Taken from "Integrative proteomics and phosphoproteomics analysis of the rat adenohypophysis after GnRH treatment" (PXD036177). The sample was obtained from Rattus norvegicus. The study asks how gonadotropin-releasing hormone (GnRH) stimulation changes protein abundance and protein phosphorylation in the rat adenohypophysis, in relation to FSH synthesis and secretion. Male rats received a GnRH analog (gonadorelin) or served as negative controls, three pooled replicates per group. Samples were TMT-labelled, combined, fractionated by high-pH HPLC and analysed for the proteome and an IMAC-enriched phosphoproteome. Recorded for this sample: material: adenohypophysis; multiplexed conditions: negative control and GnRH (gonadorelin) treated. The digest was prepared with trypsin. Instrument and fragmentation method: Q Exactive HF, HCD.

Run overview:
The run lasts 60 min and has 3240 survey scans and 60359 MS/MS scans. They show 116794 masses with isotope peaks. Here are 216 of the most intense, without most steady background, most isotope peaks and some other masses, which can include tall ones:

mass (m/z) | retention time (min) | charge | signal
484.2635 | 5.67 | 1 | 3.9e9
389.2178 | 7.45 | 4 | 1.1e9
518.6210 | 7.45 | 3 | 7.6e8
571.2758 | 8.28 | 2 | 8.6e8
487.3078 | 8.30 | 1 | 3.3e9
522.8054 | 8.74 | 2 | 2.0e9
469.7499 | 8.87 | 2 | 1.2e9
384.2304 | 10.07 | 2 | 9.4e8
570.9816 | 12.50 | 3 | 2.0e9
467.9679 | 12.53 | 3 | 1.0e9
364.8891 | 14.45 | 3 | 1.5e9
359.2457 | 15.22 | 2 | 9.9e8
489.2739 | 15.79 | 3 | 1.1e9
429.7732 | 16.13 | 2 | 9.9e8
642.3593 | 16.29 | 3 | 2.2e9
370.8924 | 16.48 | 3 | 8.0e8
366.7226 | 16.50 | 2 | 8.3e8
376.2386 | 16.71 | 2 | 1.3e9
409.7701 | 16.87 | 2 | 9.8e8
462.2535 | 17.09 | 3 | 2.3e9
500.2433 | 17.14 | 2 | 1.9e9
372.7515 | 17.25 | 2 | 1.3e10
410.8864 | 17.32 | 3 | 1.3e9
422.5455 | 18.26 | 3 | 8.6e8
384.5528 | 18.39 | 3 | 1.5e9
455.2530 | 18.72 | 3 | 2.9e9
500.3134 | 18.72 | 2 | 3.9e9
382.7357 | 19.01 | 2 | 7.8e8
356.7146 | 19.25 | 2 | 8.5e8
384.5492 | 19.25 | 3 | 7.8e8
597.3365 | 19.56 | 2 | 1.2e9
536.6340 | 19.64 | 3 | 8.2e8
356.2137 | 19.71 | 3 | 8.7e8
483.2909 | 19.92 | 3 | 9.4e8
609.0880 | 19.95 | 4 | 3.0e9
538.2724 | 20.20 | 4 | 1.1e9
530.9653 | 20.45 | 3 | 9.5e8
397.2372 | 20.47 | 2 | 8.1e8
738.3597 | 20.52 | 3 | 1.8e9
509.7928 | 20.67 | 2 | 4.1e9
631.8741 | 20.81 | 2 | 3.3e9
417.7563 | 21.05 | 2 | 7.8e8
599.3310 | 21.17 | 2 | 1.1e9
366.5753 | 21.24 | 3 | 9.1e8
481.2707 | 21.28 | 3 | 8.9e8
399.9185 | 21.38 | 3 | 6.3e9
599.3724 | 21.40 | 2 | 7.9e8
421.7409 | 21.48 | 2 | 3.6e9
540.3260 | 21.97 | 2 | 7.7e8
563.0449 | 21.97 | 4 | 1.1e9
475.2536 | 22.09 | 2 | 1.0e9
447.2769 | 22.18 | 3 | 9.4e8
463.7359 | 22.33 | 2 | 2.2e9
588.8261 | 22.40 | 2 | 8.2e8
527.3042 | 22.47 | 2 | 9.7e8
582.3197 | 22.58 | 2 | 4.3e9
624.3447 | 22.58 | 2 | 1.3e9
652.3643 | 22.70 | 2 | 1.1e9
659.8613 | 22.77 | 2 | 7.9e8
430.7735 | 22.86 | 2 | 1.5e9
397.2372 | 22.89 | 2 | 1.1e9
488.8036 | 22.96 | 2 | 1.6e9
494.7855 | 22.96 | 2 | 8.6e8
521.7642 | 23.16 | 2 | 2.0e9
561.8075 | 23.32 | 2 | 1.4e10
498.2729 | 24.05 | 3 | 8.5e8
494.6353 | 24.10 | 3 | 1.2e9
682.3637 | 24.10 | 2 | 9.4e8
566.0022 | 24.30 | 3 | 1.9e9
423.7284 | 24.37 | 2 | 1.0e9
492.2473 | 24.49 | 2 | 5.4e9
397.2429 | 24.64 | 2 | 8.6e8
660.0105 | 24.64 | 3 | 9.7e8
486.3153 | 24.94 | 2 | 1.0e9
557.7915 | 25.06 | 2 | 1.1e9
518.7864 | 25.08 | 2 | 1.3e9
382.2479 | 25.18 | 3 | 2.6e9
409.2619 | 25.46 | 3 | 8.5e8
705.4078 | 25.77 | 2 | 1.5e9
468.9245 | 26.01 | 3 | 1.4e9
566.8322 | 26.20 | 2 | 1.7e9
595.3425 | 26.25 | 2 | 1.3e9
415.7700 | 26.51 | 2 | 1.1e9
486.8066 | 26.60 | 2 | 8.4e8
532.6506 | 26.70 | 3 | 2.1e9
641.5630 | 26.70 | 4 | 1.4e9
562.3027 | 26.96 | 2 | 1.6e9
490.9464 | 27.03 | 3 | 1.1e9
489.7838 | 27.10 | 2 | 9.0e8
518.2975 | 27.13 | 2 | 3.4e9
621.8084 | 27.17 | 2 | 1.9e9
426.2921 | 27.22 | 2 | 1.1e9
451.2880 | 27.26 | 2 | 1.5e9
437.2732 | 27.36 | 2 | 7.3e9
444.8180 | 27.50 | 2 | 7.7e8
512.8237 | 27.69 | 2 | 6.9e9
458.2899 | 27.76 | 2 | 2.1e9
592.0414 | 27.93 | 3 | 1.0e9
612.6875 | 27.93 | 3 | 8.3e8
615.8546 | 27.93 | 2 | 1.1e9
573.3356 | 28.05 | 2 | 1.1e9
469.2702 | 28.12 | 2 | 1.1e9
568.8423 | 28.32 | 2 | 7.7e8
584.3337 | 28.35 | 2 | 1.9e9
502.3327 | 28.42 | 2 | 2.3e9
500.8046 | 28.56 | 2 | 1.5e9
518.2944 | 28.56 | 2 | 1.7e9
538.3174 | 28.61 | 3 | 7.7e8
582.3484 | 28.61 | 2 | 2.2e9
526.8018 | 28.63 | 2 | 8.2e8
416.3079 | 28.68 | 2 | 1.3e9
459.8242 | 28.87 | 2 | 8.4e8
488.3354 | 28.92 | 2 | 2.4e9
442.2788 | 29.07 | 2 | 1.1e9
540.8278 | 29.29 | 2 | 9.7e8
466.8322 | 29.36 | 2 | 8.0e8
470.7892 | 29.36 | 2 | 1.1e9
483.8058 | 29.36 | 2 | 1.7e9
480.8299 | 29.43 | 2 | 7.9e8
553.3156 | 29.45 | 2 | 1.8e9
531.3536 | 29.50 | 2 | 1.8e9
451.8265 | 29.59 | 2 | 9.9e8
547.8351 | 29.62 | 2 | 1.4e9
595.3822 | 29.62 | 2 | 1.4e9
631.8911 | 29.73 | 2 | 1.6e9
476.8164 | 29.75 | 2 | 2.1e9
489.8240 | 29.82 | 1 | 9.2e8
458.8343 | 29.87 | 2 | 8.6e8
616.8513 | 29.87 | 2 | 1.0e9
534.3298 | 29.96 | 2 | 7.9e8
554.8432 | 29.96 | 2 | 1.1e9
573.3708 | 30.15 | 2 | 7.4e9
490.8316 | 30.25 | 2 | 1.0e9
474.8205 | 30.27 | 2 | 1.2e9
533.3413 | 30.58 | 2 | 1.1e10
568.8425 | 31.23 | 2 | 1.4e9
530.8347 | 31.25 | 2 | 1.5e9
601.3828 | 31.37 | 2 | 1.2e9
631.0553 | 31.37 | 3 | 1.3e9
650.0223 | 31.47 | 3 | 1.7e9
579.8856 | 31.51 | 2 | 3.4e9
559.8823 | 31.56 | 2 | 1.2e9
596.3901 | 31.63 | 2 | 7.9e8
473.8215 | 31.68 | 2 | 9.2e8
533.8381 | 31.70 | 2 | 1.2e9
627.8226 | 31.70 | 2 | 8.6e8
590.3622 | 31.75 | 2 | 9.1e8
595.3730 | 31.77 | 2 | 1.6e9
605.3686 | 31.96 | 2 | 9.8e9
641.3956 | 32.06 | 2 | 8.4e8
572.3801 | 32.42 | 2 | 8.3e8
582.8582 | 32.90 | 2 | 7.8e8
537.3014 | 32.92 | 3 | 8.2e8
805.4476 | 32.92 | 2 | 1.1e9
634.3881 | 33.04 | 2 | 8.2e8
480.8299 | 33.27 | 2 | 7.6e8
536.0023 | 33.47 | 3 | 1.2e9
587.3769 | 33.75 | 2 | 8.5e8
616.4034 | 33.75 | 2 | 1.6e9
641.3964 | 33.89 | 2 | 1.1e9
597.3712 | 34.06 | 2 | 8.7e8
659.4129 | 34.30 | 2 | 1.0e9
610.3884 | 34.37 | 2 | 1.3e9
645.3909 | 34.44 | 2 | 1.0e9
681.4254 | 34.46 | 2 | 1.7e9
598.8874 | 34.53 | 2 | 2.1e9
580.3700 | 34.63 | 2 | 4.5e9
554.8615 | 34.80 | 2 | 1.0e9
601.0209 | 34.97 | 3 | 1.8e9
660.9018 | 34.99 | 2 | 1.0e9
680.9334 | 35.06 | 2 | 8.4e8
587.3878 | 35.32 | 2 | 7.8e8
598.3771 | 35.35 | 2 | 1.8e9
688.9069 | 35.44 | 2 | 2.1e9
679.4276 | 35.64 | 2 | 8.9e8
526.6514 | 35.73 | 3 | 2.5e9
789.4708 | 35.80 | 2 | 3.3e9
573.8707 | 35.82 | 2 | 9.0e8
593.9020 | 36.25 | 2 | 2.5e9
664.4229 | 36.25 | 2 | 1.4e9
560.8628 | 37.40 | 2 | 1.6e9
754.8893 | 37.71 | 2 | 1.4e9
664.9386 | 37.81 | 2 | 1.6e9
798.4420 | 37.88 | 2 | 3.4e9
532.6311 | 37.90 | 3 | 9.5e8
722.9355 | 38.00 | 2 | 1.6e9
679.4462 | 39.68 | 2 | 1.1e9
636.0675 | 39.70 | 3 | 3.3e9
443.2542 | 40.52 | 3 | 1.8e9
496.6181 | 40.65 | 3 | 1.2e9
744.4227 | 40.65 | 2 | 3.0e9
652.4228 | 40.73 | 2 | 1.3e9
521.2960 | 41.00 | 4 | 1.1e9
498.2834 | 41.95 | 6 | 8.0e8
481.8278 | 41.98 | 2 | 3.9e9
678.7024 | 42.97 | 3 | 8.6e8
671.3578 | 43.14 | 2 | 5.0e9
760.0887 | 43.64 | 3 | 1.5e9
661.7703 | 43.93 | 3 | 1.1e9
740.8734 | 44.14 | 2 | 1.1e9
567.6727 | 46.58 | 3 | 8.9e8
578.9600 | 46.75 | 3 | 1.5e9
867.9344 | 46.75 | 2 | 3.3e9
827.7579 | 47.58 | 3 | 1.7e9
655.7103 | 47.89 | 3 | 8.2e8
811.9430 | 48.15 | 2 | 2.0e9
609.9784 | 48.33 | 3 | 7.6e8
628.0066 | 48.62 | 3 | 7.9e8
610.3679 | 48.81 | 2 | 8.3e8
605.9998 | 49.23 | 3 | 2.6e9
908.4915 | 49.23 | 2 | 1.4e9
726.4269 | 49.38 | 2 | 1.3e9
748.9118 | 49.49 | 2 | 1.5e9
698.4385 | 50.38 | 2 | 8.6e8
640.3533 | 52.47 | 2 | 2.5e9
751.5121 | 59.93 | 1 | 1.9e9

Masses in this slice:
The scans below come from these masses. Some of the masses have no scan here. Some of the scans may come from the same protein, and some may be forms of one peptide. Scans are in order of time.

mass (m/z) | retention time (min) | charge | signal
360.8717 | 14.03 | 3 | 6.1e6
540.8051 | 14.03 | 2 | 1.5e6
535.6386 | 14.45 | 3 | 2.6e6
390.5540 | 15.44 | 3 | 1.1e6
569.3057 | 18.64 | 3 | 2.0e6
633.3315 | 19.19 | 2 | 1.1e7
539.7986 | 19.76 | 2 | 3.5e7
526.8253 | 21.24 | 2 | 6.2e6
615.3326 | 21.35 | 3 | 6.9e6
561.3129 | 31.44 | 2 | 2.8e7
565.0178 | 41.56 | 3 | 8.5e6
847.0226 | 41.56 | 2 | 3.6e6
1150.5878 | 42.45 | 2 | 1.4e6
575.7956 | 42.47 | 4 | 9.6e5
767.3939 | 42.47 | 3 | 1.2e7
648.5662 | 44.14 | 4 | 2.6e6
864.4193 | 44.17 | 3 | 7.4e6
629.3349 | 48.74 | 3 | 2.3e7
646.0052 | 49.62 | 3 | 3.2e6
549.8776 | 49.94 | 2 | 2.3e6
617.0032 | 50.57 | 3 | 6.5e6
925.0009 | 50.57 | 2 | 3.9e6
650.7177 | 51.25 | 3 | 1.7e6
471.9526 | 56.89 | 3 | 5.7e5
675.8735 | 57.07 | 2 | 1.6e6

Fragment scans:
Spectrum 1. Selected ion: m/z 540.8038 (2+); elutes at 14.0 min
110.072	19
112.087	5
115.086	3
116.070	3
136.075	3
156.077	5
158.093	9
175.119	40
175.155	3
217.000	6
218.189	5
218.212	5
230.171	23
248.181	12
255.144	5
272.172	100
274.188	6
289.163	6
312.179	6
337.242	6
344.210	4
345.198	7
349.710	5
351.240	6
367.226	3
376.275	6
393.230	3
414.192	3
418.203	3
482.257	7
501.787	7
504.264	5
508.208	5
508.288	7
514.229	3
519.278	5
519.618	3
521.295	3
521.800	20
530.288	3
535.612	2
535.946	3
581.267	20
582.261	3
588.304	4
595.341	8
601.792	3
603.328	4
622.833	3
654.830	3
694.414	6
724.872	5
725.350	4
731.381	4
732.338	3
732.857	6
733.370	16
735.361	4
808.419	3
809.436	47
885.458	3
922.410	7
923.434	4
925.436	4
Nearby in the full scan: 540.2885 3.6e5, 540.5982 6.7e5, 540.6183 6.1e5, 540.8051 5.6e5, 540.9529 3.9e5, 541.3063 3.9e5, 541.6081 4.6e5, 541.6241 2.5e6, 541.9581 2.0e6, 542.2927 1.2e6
Top candidate: (+229.16)-DHIVDPR, 95%
Annotation:
110.07: immonium H
112.09: immonium R-NH3
158.09: y1-NH3
175.12: y1
230.17: cleaved tag
255.14: y2-NH3
272.17: y2
345.20: b1
482.26: b2
595.34: b3
694.41: b4
809.44: b5

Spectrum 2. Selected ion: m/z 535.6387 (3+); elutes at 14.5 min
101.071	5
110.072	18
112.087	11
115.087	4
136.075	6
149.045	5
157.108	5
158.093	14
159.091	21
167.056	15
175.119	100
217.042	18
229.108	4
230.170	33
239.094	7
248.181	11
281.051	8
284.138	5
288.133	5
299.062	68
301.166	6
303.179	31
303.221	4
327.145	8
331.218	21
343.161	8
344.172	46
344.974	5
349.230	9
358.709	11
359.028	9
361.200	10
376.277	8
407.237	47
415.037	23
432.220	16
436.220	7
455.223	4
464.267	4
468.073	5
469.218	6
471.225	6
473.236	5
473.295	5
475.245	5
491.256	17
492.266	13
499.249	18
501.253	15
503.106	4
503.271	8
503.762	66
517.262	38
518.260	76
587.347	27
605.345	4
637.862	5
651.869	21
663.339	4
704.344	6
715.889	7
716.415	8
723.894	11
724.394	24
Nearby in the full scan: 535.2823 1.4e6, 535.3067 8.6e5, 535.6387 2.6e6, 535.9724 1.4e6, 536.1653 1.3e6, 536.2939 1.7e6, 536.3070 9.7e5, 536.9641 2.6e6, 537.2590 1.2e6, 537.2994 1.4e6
Top candidate: (+229.16)-TK(+229.16)QEIDEQR, 99%
Annotation:
101.07: immonium Q
112.09: immonium R-NH3
157.11: y1-H2O
158.09: y1-NH3
175.12: y1
230.17: cleaved tag
303.18: y2
303.22: a1
331.22: b1
432.22: y3
473.30: b4^2
587.35: b6^2
651.87: b7^2

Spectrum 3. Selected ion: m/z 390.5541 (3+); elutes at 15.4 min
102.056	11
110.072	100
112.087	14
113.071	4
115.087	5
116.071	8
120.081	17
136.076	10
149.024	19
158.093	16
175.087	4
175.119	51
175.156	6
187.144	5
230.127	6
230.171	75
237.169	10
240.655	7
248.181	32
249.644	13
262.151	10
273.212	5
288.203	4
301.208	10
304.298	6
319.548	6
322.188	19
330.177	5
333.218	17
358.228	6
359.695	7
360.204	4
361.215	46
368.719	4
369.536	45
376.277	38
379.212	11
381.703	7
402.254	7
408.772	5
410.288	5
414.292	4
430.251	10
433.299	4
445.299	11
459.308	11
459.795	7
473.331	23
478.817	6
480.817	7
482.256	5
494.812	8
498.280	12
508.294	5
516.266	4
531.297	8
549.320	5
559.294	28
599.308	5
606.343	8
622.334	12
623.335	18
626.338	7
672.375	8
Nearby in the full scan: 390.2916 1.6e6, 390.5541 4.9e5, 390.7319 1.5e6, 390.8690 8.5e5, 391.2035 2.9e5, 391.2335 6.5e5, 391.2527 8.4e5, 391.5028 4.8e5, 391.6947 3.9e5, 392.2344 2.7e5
Top candidate: (+229.16)-AEEIHVSR, 99%
Annotation:
102.06: immonium E
110.07: immonium H
112.09: immonium R-NH3
158.09: y1-NH3
175.12: y1
230.17: cleaved tag
249.64: y4^2
262.15: y2
273.21: a1
301.21: b1
361.22: y3
402.25: a2
430.25: b2
498.28: y4
531.30: a3
559.29: b3
672.38: b4

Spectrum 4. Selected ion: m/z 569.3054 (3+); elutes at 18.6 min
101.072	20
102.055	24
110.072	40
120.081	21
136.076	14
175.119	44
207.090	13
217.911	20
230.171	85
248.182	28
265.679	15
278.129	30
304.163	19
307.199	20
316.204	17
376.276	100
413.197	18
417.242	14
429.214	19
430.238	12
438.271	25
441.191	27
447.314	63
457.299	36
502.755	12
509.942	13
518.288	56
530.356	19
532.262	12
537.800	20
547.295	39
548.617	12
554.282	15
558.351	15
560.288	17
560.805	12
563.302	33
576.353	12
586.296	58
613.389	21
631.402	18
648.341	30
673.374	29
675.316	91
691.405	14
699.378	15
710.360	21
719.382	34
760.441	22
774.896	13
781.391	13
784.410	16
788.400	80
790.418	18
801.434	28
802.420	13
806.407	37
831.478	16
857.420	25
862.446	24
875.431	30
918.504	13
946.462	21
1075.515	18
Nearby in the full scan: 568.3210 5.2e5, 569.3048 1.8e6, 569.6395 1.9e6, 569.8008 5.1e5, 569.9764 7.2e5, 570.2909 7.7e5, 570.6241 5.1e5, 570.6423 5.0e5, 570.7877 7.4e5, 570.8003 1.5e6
Top candidate: unassigned

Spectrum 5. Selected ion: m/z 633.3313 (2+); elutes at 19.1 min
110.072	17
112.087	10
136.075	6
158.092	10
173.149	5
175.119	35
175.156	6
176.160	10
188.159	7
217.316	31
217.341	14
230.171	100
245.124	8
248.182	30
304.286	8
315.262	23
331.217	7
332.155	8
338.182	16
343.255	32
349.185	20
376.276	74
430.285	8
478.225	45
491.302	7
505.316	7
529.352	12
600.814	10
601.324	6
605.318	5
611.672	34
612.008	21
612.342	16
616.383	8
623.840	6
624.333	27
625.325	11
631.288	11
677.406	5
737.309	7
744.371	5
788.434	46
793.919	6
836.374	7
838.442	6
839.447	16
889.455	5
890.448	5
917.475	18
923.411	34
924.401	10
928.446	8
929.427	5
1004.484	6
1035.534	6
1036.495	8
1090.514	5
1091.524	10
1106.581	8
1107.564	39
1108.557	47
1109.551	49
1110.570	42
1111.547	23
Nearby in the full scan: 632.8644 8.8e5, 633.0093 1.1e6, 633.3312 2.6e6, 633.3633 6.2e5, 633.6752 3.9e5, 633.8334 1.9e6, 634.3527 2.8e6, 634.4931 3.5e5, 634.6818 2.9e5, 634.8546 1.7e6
Top candidate: (+229.16)-ISVSGDESSR, 99%
Annotation:
112.09: immonium R-NH3
158.09: y1-NH3
175.12: y1
230.17: cleaved tag
245.12: y2-NH3
315.26: a1
332.16: y3-NH3
343.26: b1
349.19: y3
430.29: b2
478.23: y4
529.35: b3
616.38: b4
624.33: precursor-H2O^2
737.31: y7
788.43: b6
836.37: y8
917.48: b7
923.41: y9
1091.52: b9

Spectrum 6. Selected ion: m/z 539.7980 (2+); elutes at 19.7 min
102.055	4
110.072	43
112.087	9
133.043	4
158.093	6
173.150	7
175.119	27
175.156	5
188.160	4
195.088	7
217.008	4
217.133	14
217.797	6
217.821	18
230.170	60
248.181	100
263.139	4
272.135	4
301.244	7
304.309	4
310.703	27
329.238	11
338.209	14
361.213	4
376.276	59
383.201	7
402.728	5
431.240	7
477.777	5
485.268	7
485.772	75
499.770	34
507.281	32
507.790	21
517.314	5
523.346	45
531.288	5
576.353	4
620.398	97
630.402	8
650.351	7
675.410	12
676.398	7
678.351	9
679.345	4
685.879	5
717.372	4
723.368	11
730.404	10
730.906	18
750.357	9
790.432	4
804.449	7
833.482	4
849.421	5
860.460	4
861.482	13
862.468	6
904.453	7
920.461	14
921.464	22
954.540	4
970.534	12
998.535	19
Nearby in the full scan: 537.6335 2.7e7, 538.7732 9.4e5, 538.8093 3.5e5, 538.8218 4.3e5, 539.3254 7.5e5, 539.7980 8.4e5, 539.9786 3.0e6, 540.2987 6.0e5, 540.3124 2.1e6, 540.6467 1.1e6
Top candidate: (+229.16)-VTSLC(+57.02)NR, 90%
Annotation:
112.09: immonium R-NH3
133.04: immonium C(cam)
158.09: y1-NH3
175.12: y1
230.17: cleaved tag
272.14: y2-NH3
301.24: a1
329.24: b1
517.31: b3
531.29: precursor-NH3^2
630.40: b4
750.36: y6
790.43: b5

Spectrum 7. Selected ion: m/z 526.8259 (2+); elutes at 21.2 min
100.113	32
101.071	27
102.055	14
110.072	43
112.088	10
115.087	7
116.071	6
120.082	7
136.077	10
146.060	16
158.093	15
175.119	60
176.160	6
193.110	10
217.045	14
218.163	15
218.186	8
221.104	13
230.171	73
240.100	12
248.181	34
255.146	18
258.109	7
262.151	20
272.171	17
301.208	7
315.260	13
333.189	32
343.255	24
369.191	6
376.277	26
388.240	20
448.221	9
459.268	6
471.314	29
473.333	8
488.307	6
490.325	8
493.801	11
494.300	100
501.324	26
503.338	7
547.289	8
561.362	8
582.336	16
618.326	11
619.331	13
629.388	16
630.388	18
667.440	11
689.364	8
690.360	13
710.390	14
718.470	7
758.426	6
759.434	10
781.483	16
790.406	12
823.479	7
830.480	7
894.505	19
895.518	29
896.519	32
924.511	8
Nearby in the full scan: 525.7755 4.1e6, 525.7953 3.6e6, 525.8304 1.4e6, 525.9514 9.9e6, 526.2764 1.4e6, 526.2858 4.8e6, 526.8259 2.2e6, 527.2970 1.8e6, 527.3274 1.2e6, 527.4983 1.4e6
Top candidate: (+229.16)-LQPVNPR, 60%
Annotation:
101.07: immonium Q
112.09: immonium R-NH3
158.09: y1-NH3
175.12: y1
230.17: cleaved tag
255.15: y2-NH3
272.17: y2
315.26: a1
343.26: b1
369.19: y3-NH3
471.31: b2
582.34: y5
667.44: b4
710.39: y6
781.48: b5
Likely co-fragmented peptide: (+229.16)-ASIQEQAAVDGTR (3+, m/z 525.62): y3 333.19, b2 388.24, b3 501.32, y6 618.33, b5 758.43

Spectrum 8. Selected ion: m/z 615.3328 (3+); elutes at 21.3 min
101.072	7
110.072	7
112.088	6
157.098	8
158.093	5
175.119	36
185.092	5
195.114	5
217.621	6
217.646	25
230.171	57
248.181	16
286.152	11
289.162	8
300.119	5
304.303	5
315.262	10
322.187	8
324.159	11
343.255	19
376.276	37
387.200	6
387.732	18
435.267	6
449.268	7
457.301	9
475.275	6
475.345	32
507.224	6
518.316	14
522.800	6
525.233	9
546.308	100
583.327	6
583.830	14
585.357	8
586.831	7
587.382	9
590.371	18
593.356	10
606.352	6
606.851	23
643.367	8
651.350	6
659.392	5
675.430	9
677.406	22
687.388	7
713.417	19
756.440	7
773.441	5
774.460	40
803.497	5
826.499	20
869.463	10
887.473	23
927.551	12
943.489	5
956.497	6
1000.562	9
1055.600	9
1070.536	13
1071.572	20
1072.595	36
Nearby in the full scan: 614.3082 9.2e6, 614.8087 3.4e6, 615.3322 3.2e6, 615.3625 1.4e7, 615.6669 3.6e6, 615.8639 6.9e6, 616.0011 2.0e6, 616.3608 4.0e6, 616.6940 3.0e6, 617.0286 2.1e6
Top candidate: (+229.16)-TSGAPPESNPSDVK(+229.16), 99%
Annotation:
230.17: cleaved tag
300.12: internal PSD
324.16: internal PPE
376.28: y1
387.73: y5^2
475.28: b3
475.35: y2
518.32: a4
525.23: internal PPESN
546.31: b4
590.37: y3
643.37: b5
659.39: y4-H2O
677.41: y4
756.44: y5-H2O
774.46: y5
869.46: b7
956.50: b8
1070.54: b9

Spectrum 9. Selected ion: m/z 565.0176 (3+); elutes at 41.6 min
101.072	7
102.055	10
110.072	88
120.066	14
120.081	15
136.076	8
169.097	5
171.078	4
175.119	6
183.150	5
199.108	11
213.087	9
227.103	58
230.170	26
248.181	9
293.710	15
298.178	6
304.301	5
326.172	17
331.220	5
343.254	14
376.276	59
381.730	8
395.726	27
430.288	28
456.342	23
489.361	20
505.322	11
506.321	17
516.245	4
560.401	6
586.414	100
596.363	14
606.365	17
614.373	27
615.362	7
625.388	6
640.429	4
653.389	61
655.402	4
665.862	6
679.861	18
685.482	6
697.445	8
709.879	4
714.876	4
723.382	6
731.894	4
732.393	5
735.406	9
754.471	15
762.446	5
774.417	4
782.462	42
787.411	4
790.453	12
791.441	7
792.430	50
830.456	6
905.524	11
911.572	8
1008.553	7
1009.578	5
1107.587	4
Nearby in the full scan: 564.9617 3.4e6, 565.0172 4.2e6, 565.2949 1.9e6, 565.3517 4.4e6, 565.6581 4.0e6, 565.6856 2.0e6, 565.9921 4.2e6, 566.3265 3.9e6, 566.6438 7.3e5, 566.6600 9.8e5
Top candidate: (+229.16)-TVPSPAPEVPLK(+229.16), 99%
Annotation:
102.06: immonium E
230.17: cleaved tag
293.71: y3^2
326.17: internal PEV
331.22: b1
376.28: y1
430.29: b2
489.36: y2
586.41: y3
596.36: b4-H2O
614.37: b4
685.48: y4
754.47: a6
782.46: b6
911.57: y6
1008.55: b8

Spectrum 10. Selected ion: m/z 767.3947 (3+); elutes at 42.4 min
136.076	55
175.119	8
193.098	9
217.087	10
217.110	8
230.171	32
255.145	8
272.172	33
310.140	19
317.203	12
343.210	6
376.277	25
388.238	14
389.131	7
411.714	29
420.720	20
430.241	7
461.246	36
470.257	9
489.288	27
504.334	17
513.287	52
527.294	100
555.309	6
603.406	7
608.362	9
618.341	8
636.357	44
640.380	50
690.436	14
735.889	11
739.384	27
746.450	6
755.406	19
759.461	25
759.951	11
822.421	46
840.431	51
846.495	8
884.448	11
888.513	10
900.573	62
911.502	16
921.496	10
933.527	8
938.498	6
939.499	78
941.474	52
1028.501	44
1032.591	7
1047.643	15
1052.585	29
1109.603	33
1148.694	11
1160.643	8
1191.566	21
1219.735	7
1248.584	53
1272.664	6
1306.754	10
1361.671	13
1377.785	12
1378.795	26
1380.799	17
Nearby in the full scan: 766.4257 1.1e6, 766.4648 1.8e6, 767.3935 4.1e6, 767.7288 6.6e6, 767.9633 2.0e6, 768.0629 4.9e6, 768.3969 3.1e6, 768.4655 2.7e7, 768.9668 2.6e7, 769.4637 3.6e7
Top candidate: (+229.16)-GPEPETVIGYSGEDLPSAPR, 99%
Annotation:
136.08: immonium Y
175.12: y1
230.17: cleaved tag
255.15: y2-NH3
272.17: y2
343.21: y3
389.13: internal SGED
430.24: y4
513.29: b3
527.29: y5
640.38: y6
739.38: b5
755.41: y7
822.42: b6-H2O
840.43: b6
884.45: y8
911.50: a7
921.50: b7-H2O
939.50: b7
941.47: y9
1028.50: y10
1052.59: b8
1109.60: b9
1191.57: y11
1248.58: y12
1272.66: b10
1361.67: y13

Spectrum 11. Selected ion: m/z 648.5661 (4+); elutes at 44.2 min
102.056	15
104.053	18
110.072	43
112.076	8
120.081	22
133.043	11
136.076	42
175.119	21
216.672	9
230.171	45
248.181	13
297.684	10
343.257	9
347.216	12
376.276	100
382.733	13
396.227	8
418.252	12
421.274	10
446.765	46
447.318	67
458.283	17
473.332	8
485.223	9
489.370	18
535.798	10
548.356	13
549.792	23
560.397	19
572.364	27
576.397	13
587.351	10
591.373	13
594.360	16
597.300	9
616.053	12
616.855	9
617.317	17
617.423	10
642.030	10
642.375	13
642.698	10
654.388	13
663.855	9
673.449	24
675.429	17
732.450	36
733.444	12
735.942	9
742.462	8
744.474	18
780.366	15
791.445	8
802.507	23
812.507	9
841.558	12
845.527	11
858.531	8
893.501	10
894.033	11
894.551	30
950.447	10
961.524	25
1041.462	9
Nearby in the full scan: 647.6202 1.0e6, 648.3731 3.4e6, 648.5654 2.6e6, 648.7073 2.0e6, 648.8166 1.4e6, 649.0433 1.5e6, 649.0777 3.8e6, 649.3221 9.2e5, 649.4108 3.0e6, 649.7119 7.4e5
Top candidate: (+229.16)-DQGSYTC(+57.02)MASTELDQDLAK(+229.16), 90%
Annotation:
102.06: immonium E
104.05: immonium M
133.04: immonium C(cam)
136.08: immonium Y
230.17: cleaved tag
376.28: y1
447.32: y2
560.40: y3
617.32: b4
675.43: y4
780.37: b5
1041.46: b7
Likely co-fragmented peptide: (+229.16)-TLFPGTDHIDQLK(+229.16) (3+, m/z 648.37): b3 591.37, y3 617.42, y4 732.45, b7 961.52

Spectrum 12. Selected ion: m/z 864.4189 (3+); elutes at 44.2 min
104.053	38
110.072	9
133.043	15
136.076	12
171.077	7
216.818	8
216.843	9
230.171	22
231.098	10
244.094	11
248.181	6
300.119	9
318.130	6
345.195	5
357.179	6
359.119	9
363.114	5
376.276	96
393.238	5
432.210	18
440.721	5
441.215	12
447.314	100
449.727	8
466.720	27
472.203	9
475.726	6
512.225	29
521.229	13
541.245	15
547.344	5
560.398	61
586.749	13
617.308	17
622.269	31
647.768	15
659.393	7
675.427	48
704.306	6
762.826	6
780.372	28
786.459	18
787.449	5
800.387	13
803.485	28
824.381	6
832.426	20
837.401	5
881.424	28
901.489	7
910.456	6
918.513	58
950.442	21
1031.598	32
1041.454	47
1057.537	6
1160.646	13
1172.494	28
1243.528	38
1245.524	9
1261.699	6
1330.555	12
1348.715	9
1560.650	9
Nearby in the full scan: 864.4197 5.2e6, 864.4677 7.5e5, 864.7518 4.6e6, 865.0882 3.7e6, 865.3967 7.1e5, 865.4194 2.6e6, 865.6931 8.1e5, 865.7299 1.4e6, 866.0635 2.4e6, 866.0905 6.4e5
The same neutral mass as scan 11, in a different charge state and at about the same time. Shared peaks include scan 11's b4, b5, b7, y1, y2, y3 and y4.
Top candidate: (+229.16)-DQGSYTC(+57.02)MASTELDQDLAK(+229.16), 99%
Annotation:
104.05: immonium M
133.04: immonium C(cam)
136.08: immonium Y
230.17: cleaved tag
231.10: internal TE
244.09: internal DQ
300.12: internal STE-H2O
318.13: internal STE
345.20: b1
357.18: internal LDQ
359.12: internal DQD
363.11: internal C(+57.02)MA
376.28: y1
393.24: y5-H2O^2
447.31: y2
472.20: internal LDQD
560.40: y3
617.31: b4
675.43: y4
780.37: b5
786.46: y5-NH3
803.49: y5
881.42: b6
901.49: y6-NH3
918.51: y6
1031.60: y7
1041.45: b7
1160.65: y8
1172.49: b8
1243.53: b9
1261.70: y9
1330.56: b10
1348.72: y10
1560.65: b12

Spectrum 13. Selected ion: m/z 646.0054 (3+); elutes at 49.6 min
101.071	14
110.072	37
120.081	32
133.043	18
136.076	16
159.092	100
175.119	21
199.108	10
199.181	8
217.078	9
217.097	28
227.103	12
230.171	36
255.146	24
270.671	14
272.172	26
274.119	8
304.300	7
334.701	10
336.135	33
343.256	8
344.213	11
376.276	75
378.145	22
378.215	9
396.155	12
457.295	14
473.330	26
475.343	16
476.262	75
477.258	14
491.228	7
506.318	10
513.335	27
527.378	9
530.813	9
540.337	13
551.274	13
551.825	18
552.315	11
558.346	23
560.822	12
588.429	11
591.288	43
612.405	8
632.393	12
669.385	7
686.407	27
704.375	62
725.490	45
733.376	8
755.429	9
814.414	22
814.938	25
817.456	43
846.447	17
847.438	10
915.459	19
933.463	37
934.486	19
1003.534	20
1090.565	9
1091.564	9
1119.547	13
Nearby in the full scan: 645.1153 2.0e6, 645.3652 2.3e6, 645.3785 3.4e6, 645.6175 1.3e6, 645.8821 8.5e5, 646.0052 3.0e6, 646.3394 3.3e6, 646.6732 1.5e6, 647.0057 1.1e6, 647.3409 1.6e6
Top candidate: (+229.16)-NLTQC(+57.02)SWLLDGFPR, 99%
Annotation:
101.07: immonium Q
120.08: immonium F
133.04: immonium C(cam)
159.09: immonium W
175.12: y1
230.17: cleaved tag
255.15: y2-NH3
272.17: y2
274.12: internal SW
344.21: b1
457.30: b2
476.26: y4
540.34: b3-H2O
558.35: b3
591.29: y5
669.39: b4-NH3
686.41: b4
704.38: y6
817.46: y7
915.46: b6-H2O
933.46: b6
1003.53: y8
1090.57: y9
1091.56: y9 iso1
1119.55: b7

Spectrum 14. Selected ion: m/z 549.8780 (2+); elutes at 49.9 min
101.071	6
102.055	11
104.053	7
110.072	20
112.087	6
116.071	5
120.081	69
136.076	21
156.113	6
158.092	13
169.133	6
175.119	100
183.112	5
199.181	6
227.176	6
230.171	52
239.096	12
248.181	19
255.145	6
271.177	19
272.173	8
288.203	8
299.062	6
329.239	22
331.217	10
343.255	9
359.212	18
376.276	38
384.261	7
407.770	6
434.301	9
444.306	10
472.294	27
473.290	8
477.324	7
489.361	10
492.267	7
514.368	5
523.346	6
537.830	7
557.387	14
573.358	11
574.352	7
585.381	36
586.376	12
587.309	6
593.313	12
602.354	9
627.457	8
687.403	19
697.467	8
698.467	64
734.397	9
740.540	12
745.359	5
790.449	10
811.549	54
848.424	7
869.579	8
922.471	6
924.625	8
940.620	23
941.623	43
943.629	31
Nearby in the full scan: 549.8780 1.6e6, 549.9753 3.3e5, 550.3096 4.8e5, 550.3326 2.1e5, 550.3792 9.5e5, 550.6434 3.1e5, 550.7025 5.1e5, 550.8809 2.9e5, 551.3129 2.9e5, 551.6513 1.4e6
Top candidate: (+229.16)-EILLIIR, 30%; else (+229.16)-ELLLLIR, 30%; else (+229.16)-EILILLR, 30%
Annotation (first sequence):
102.06: immonium E
112.09: immonium R-NH3
158.09: y1-NH3
175.12: y1
230.17: cleaved tag
271.18: y2-NH3
288.20: y2
331.22: a1
359.21: b1
384.26: y3-NH3
444.31: a2
472.29: b2
514.37: y4
557.39: a3
585.38: b3
627.46: y5
698.47: b4
740.54: y6
811.55: b5
924.63: b6

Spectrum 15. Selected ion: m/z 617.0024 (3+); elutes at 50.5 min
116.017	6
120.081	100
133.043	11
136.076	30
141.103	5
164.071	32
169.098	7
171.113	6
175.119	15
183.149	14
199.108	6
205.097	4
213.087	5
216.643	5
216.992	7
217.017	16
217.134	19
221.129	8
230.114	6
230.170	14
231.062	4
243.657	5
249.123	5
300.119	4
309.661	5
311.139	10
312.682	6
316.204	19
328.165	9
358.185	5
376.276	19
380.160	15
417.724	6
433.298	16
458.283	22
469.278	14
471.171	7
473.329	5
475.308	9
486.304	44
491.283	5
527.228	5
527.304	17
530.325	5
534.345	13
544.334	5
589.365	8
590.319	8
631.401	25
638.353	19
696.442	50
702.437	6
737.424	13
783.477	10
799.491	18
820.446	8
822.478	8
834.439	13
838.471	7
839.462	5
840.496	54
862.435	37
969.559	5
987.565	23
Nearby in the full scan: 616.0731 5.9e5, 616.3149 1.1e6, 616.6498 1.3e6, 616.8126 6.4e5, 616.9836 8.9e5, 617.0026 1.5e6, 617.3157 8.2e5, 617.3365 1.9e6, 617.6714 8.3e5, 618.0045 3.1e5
Top candidate: (+229.16)-LDC(+57.02)PFFGSPIPTLR, 99%
Annotation:
120.08: immonium F
133.04: immonium C(cam)
171.11: internal PT-CO
175.12: y1
199.11: internal PT
205.10: internal FG
230.17: cleaved tag
243.66: y4^2
458.28: b2
469.28: y4-NH3
486.30: y4
590.32: a3
696.44: y6
783.48: y7
822.48: y8-H2O
834.44: a5
840.50: y8
862.44: b5
969.56: y9-H2O
987.57: y9

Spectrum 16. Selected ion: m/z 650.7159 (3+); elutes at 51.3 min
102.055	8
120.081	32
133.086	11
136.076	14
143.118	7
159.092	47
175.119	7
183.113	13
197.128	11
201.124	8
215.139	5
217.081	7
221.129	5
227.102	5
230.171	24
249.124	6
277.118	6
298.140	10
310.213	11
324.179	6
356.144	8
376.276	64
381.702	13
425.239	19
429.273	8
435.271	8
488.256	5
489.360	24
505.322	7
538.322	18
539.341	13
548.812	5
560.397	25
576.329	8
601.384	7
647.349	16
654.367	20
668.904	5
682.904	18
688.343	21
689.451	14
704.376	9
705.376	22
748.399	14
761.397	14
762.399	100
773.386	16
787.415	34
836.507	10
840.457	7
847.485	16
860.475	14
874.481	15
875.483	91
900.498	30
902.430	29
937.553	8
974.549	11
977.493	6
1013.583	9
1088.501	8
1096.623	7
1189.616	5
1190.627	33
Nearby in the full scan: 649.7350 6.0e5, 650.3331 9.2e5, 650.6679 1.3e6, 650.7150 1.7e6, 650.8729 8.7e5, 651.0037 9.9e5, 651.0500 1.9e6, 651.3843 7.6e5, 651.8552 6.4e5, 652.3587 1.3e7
Top candidate: (+229.16)-QTNDVLLTFEALK(+229.16), 99%
Annotation:
102.06: immonium E
120.08: immonium F
230.17: cleaved tag
376.28: y1
489.36: y2
560.40: y3
688.34: b4
787.42: b5
836.51: y5
900.50: b6
937.55: y6
1013.58: b7
1096.62: b8-H2O
Likely co-fragmented peptide: (+229.16)-EELGDEWLTPDLFR (3+, m/z 650.33): y1 175.12, y3 435.27, b2 488.26, y5 647.35, y6 748.40, b5 773.39, b6 902.43

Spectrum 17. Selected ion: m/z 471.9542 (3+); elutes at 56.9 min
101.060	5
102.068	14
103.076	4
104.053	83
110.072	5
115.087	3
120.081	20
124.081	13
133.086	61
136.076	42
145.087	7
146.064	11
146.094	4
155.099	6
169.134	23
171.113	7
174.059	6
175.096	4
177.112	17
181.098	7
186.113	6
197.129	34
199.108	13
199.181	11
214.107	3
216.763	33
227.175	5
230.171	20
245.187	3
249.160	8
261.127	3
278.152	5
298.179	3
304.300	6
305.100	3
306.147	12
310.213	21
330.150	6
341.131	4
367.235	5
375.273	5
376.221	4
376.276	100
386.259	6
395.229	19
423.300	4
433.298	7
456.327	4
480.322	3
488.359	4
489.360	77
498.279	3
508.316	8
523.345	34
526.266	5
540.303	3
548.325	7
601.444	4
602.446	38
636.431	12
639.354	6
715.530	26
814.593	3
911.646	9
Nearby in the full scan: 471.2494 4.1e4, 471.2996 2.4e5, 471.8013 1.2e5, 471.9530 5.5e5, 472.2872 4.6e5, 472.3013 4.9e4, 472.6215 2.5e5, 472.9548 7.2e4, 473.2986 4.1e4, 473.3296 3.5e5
Top candidate: (+42.01)-MMPTPVILLK(+229.16), 99%
Annotation:
104.05: immonium M
146.06: a1
174.06: b1
230.17: cleaved tag
245.19: y2^2
298.18: internal TPV
305.10: b2
310.21: internal PVI
330.15: internal MPT
376.28: y1
395.23: internal PTPV
423.30: internal PVIL
456.33: y6^2
489.36: y2
508.32: internal PTPVI
602.45: y3
715.53: y4
814.59: y5
911.65: y6

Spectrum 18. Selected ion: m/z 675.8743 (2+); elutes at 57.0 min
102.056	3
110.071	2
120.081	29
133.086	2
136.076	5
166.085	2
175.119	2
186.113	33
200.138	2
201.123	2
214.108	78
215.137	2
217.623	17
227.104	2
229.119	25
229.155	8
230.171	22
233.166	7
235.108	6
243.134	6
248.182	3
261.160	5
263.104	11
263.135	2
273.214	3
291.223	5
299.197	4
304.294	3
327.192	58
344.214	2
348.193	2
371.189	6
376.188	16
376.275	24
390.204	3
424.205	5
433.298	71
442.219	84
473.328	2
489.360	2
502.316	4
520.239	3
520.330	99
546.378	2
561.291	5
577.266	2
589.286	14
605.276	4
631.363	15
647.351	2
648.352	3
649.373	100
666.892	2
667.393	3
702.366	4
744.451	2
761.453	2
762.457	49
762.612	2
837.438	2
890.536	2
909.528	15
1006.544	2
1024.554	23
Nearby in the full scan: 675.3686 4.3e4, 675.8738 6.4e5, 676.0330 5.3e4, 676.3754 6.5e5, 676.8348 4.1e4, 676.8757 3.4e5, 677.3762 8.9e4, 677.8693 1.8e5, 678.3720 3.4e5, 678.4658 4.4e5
Top candidate: unknown

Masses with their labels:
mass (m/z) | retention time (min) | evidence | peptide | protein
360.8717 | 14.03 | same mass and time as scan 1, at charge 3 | (+229.16)-DHIVDPR | Nfasc
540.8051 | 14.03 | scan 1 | (+229.16)-DHIVDPR | Nfasc
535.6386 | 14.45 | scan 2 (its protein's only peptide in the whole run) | (+229.16)-TK(+229.16)QEIDEQR | Cdr2 (rests on one peptide)
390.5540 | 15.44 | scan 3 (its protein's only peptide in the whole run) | (+229.16)-AEEIHVSR | Hmgn3 (rests on one peptide)
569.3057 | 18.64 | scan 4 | no label | -
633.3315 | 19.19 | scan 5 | (+229.16)-ISVSGDESSR | Ccdc186
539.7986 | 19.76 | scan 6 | (+229.16)-VTSLC(+57.02)NR | Nup98
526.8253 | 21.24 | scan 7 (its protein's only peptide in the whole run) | (+229.16)-LQPVNPR (uncertain) | Ehbp1, if the peptide is right (rests on one peptide)
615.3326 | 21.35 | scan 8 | (+229.16)-TSGAPPESNPSDVK(+229.16) | Nfasc
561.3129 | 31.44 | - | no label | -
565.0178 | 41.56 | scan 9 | (+229.16)-TVPSPAPEVPLK(+229.16) | Nup98
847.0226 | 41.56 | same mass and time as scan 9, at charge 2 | (+229.16)-TVPSPAPEVPLK(+229.16) | Nup98
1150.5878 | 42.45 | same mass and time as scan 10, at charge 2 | (+229.16)-GPEPETVIGYSGEDLPSAPR | Nfasc
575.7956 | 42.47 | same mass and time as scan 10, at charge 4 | (+229.16)-GPEPETVIGYSGEDLPSAPR | Nfasc
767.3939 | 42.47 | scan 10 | (+229.16)-GPEPETVIGYSGEDLPSAPR | Nfasc
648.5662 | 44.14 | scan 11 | (+229.16)-DQGSYTC(+57.02)MASTELDQDLAK(+229.16) | Nfasc
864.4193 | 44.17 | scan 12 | (+229.16)-DQGSYTC(+57.02)MASTELDQDLAK(+229.16) | Nfasc
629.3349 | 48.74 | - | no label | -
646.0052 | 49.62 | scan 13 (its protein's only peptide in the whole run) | (+229.16)-NLTQC(+57.02)SWLLDGFPR | Ak3 (rests on one peptide)
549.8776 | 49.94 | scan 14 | (+229.16)-EILLIIR (I or L uncertain) | Dcaf1
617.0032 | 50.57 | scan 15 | (+229.16)-LDC(+57.02)PFFGSPIPTLR | Nfasc
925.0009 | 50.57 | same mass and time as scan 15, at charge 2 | (+229.16)-LDC(+57.02)PFFGSPIPTLR | Nfasc
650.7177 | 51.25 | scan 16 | (+229.16)-QTNDVLLTFEALK(+229.16) | Dcaf1
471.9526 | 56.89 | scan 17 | (+42.01)-MMPTPVILLK(+229.16) | Cct7
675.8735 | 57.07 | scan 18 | no label | -

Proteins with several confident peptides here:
- Scans 1, 8, 10, 11, 12 and 15: 5 peptides of Neurofascin (Nfasc, P97685). These scans cover residues 50-56, 450-463, 586-604, 722-735 and 810-829 of its 1240 residues.
- Scans 6 and 9: 2 peptides of Nuclear pore complex protein Nup98-Nup96 (Nup98, P49793). These scans cover residues 1095-1106 and 1722-1728 of its 1816 residues.
- Scans 14 and 16: 2 peptides of DDB1 and CUL4 associated factor 1 (Dcaf1, A0ABK0LL35). These scans cover residues 363-375 and 848-854 of its 1529 residues.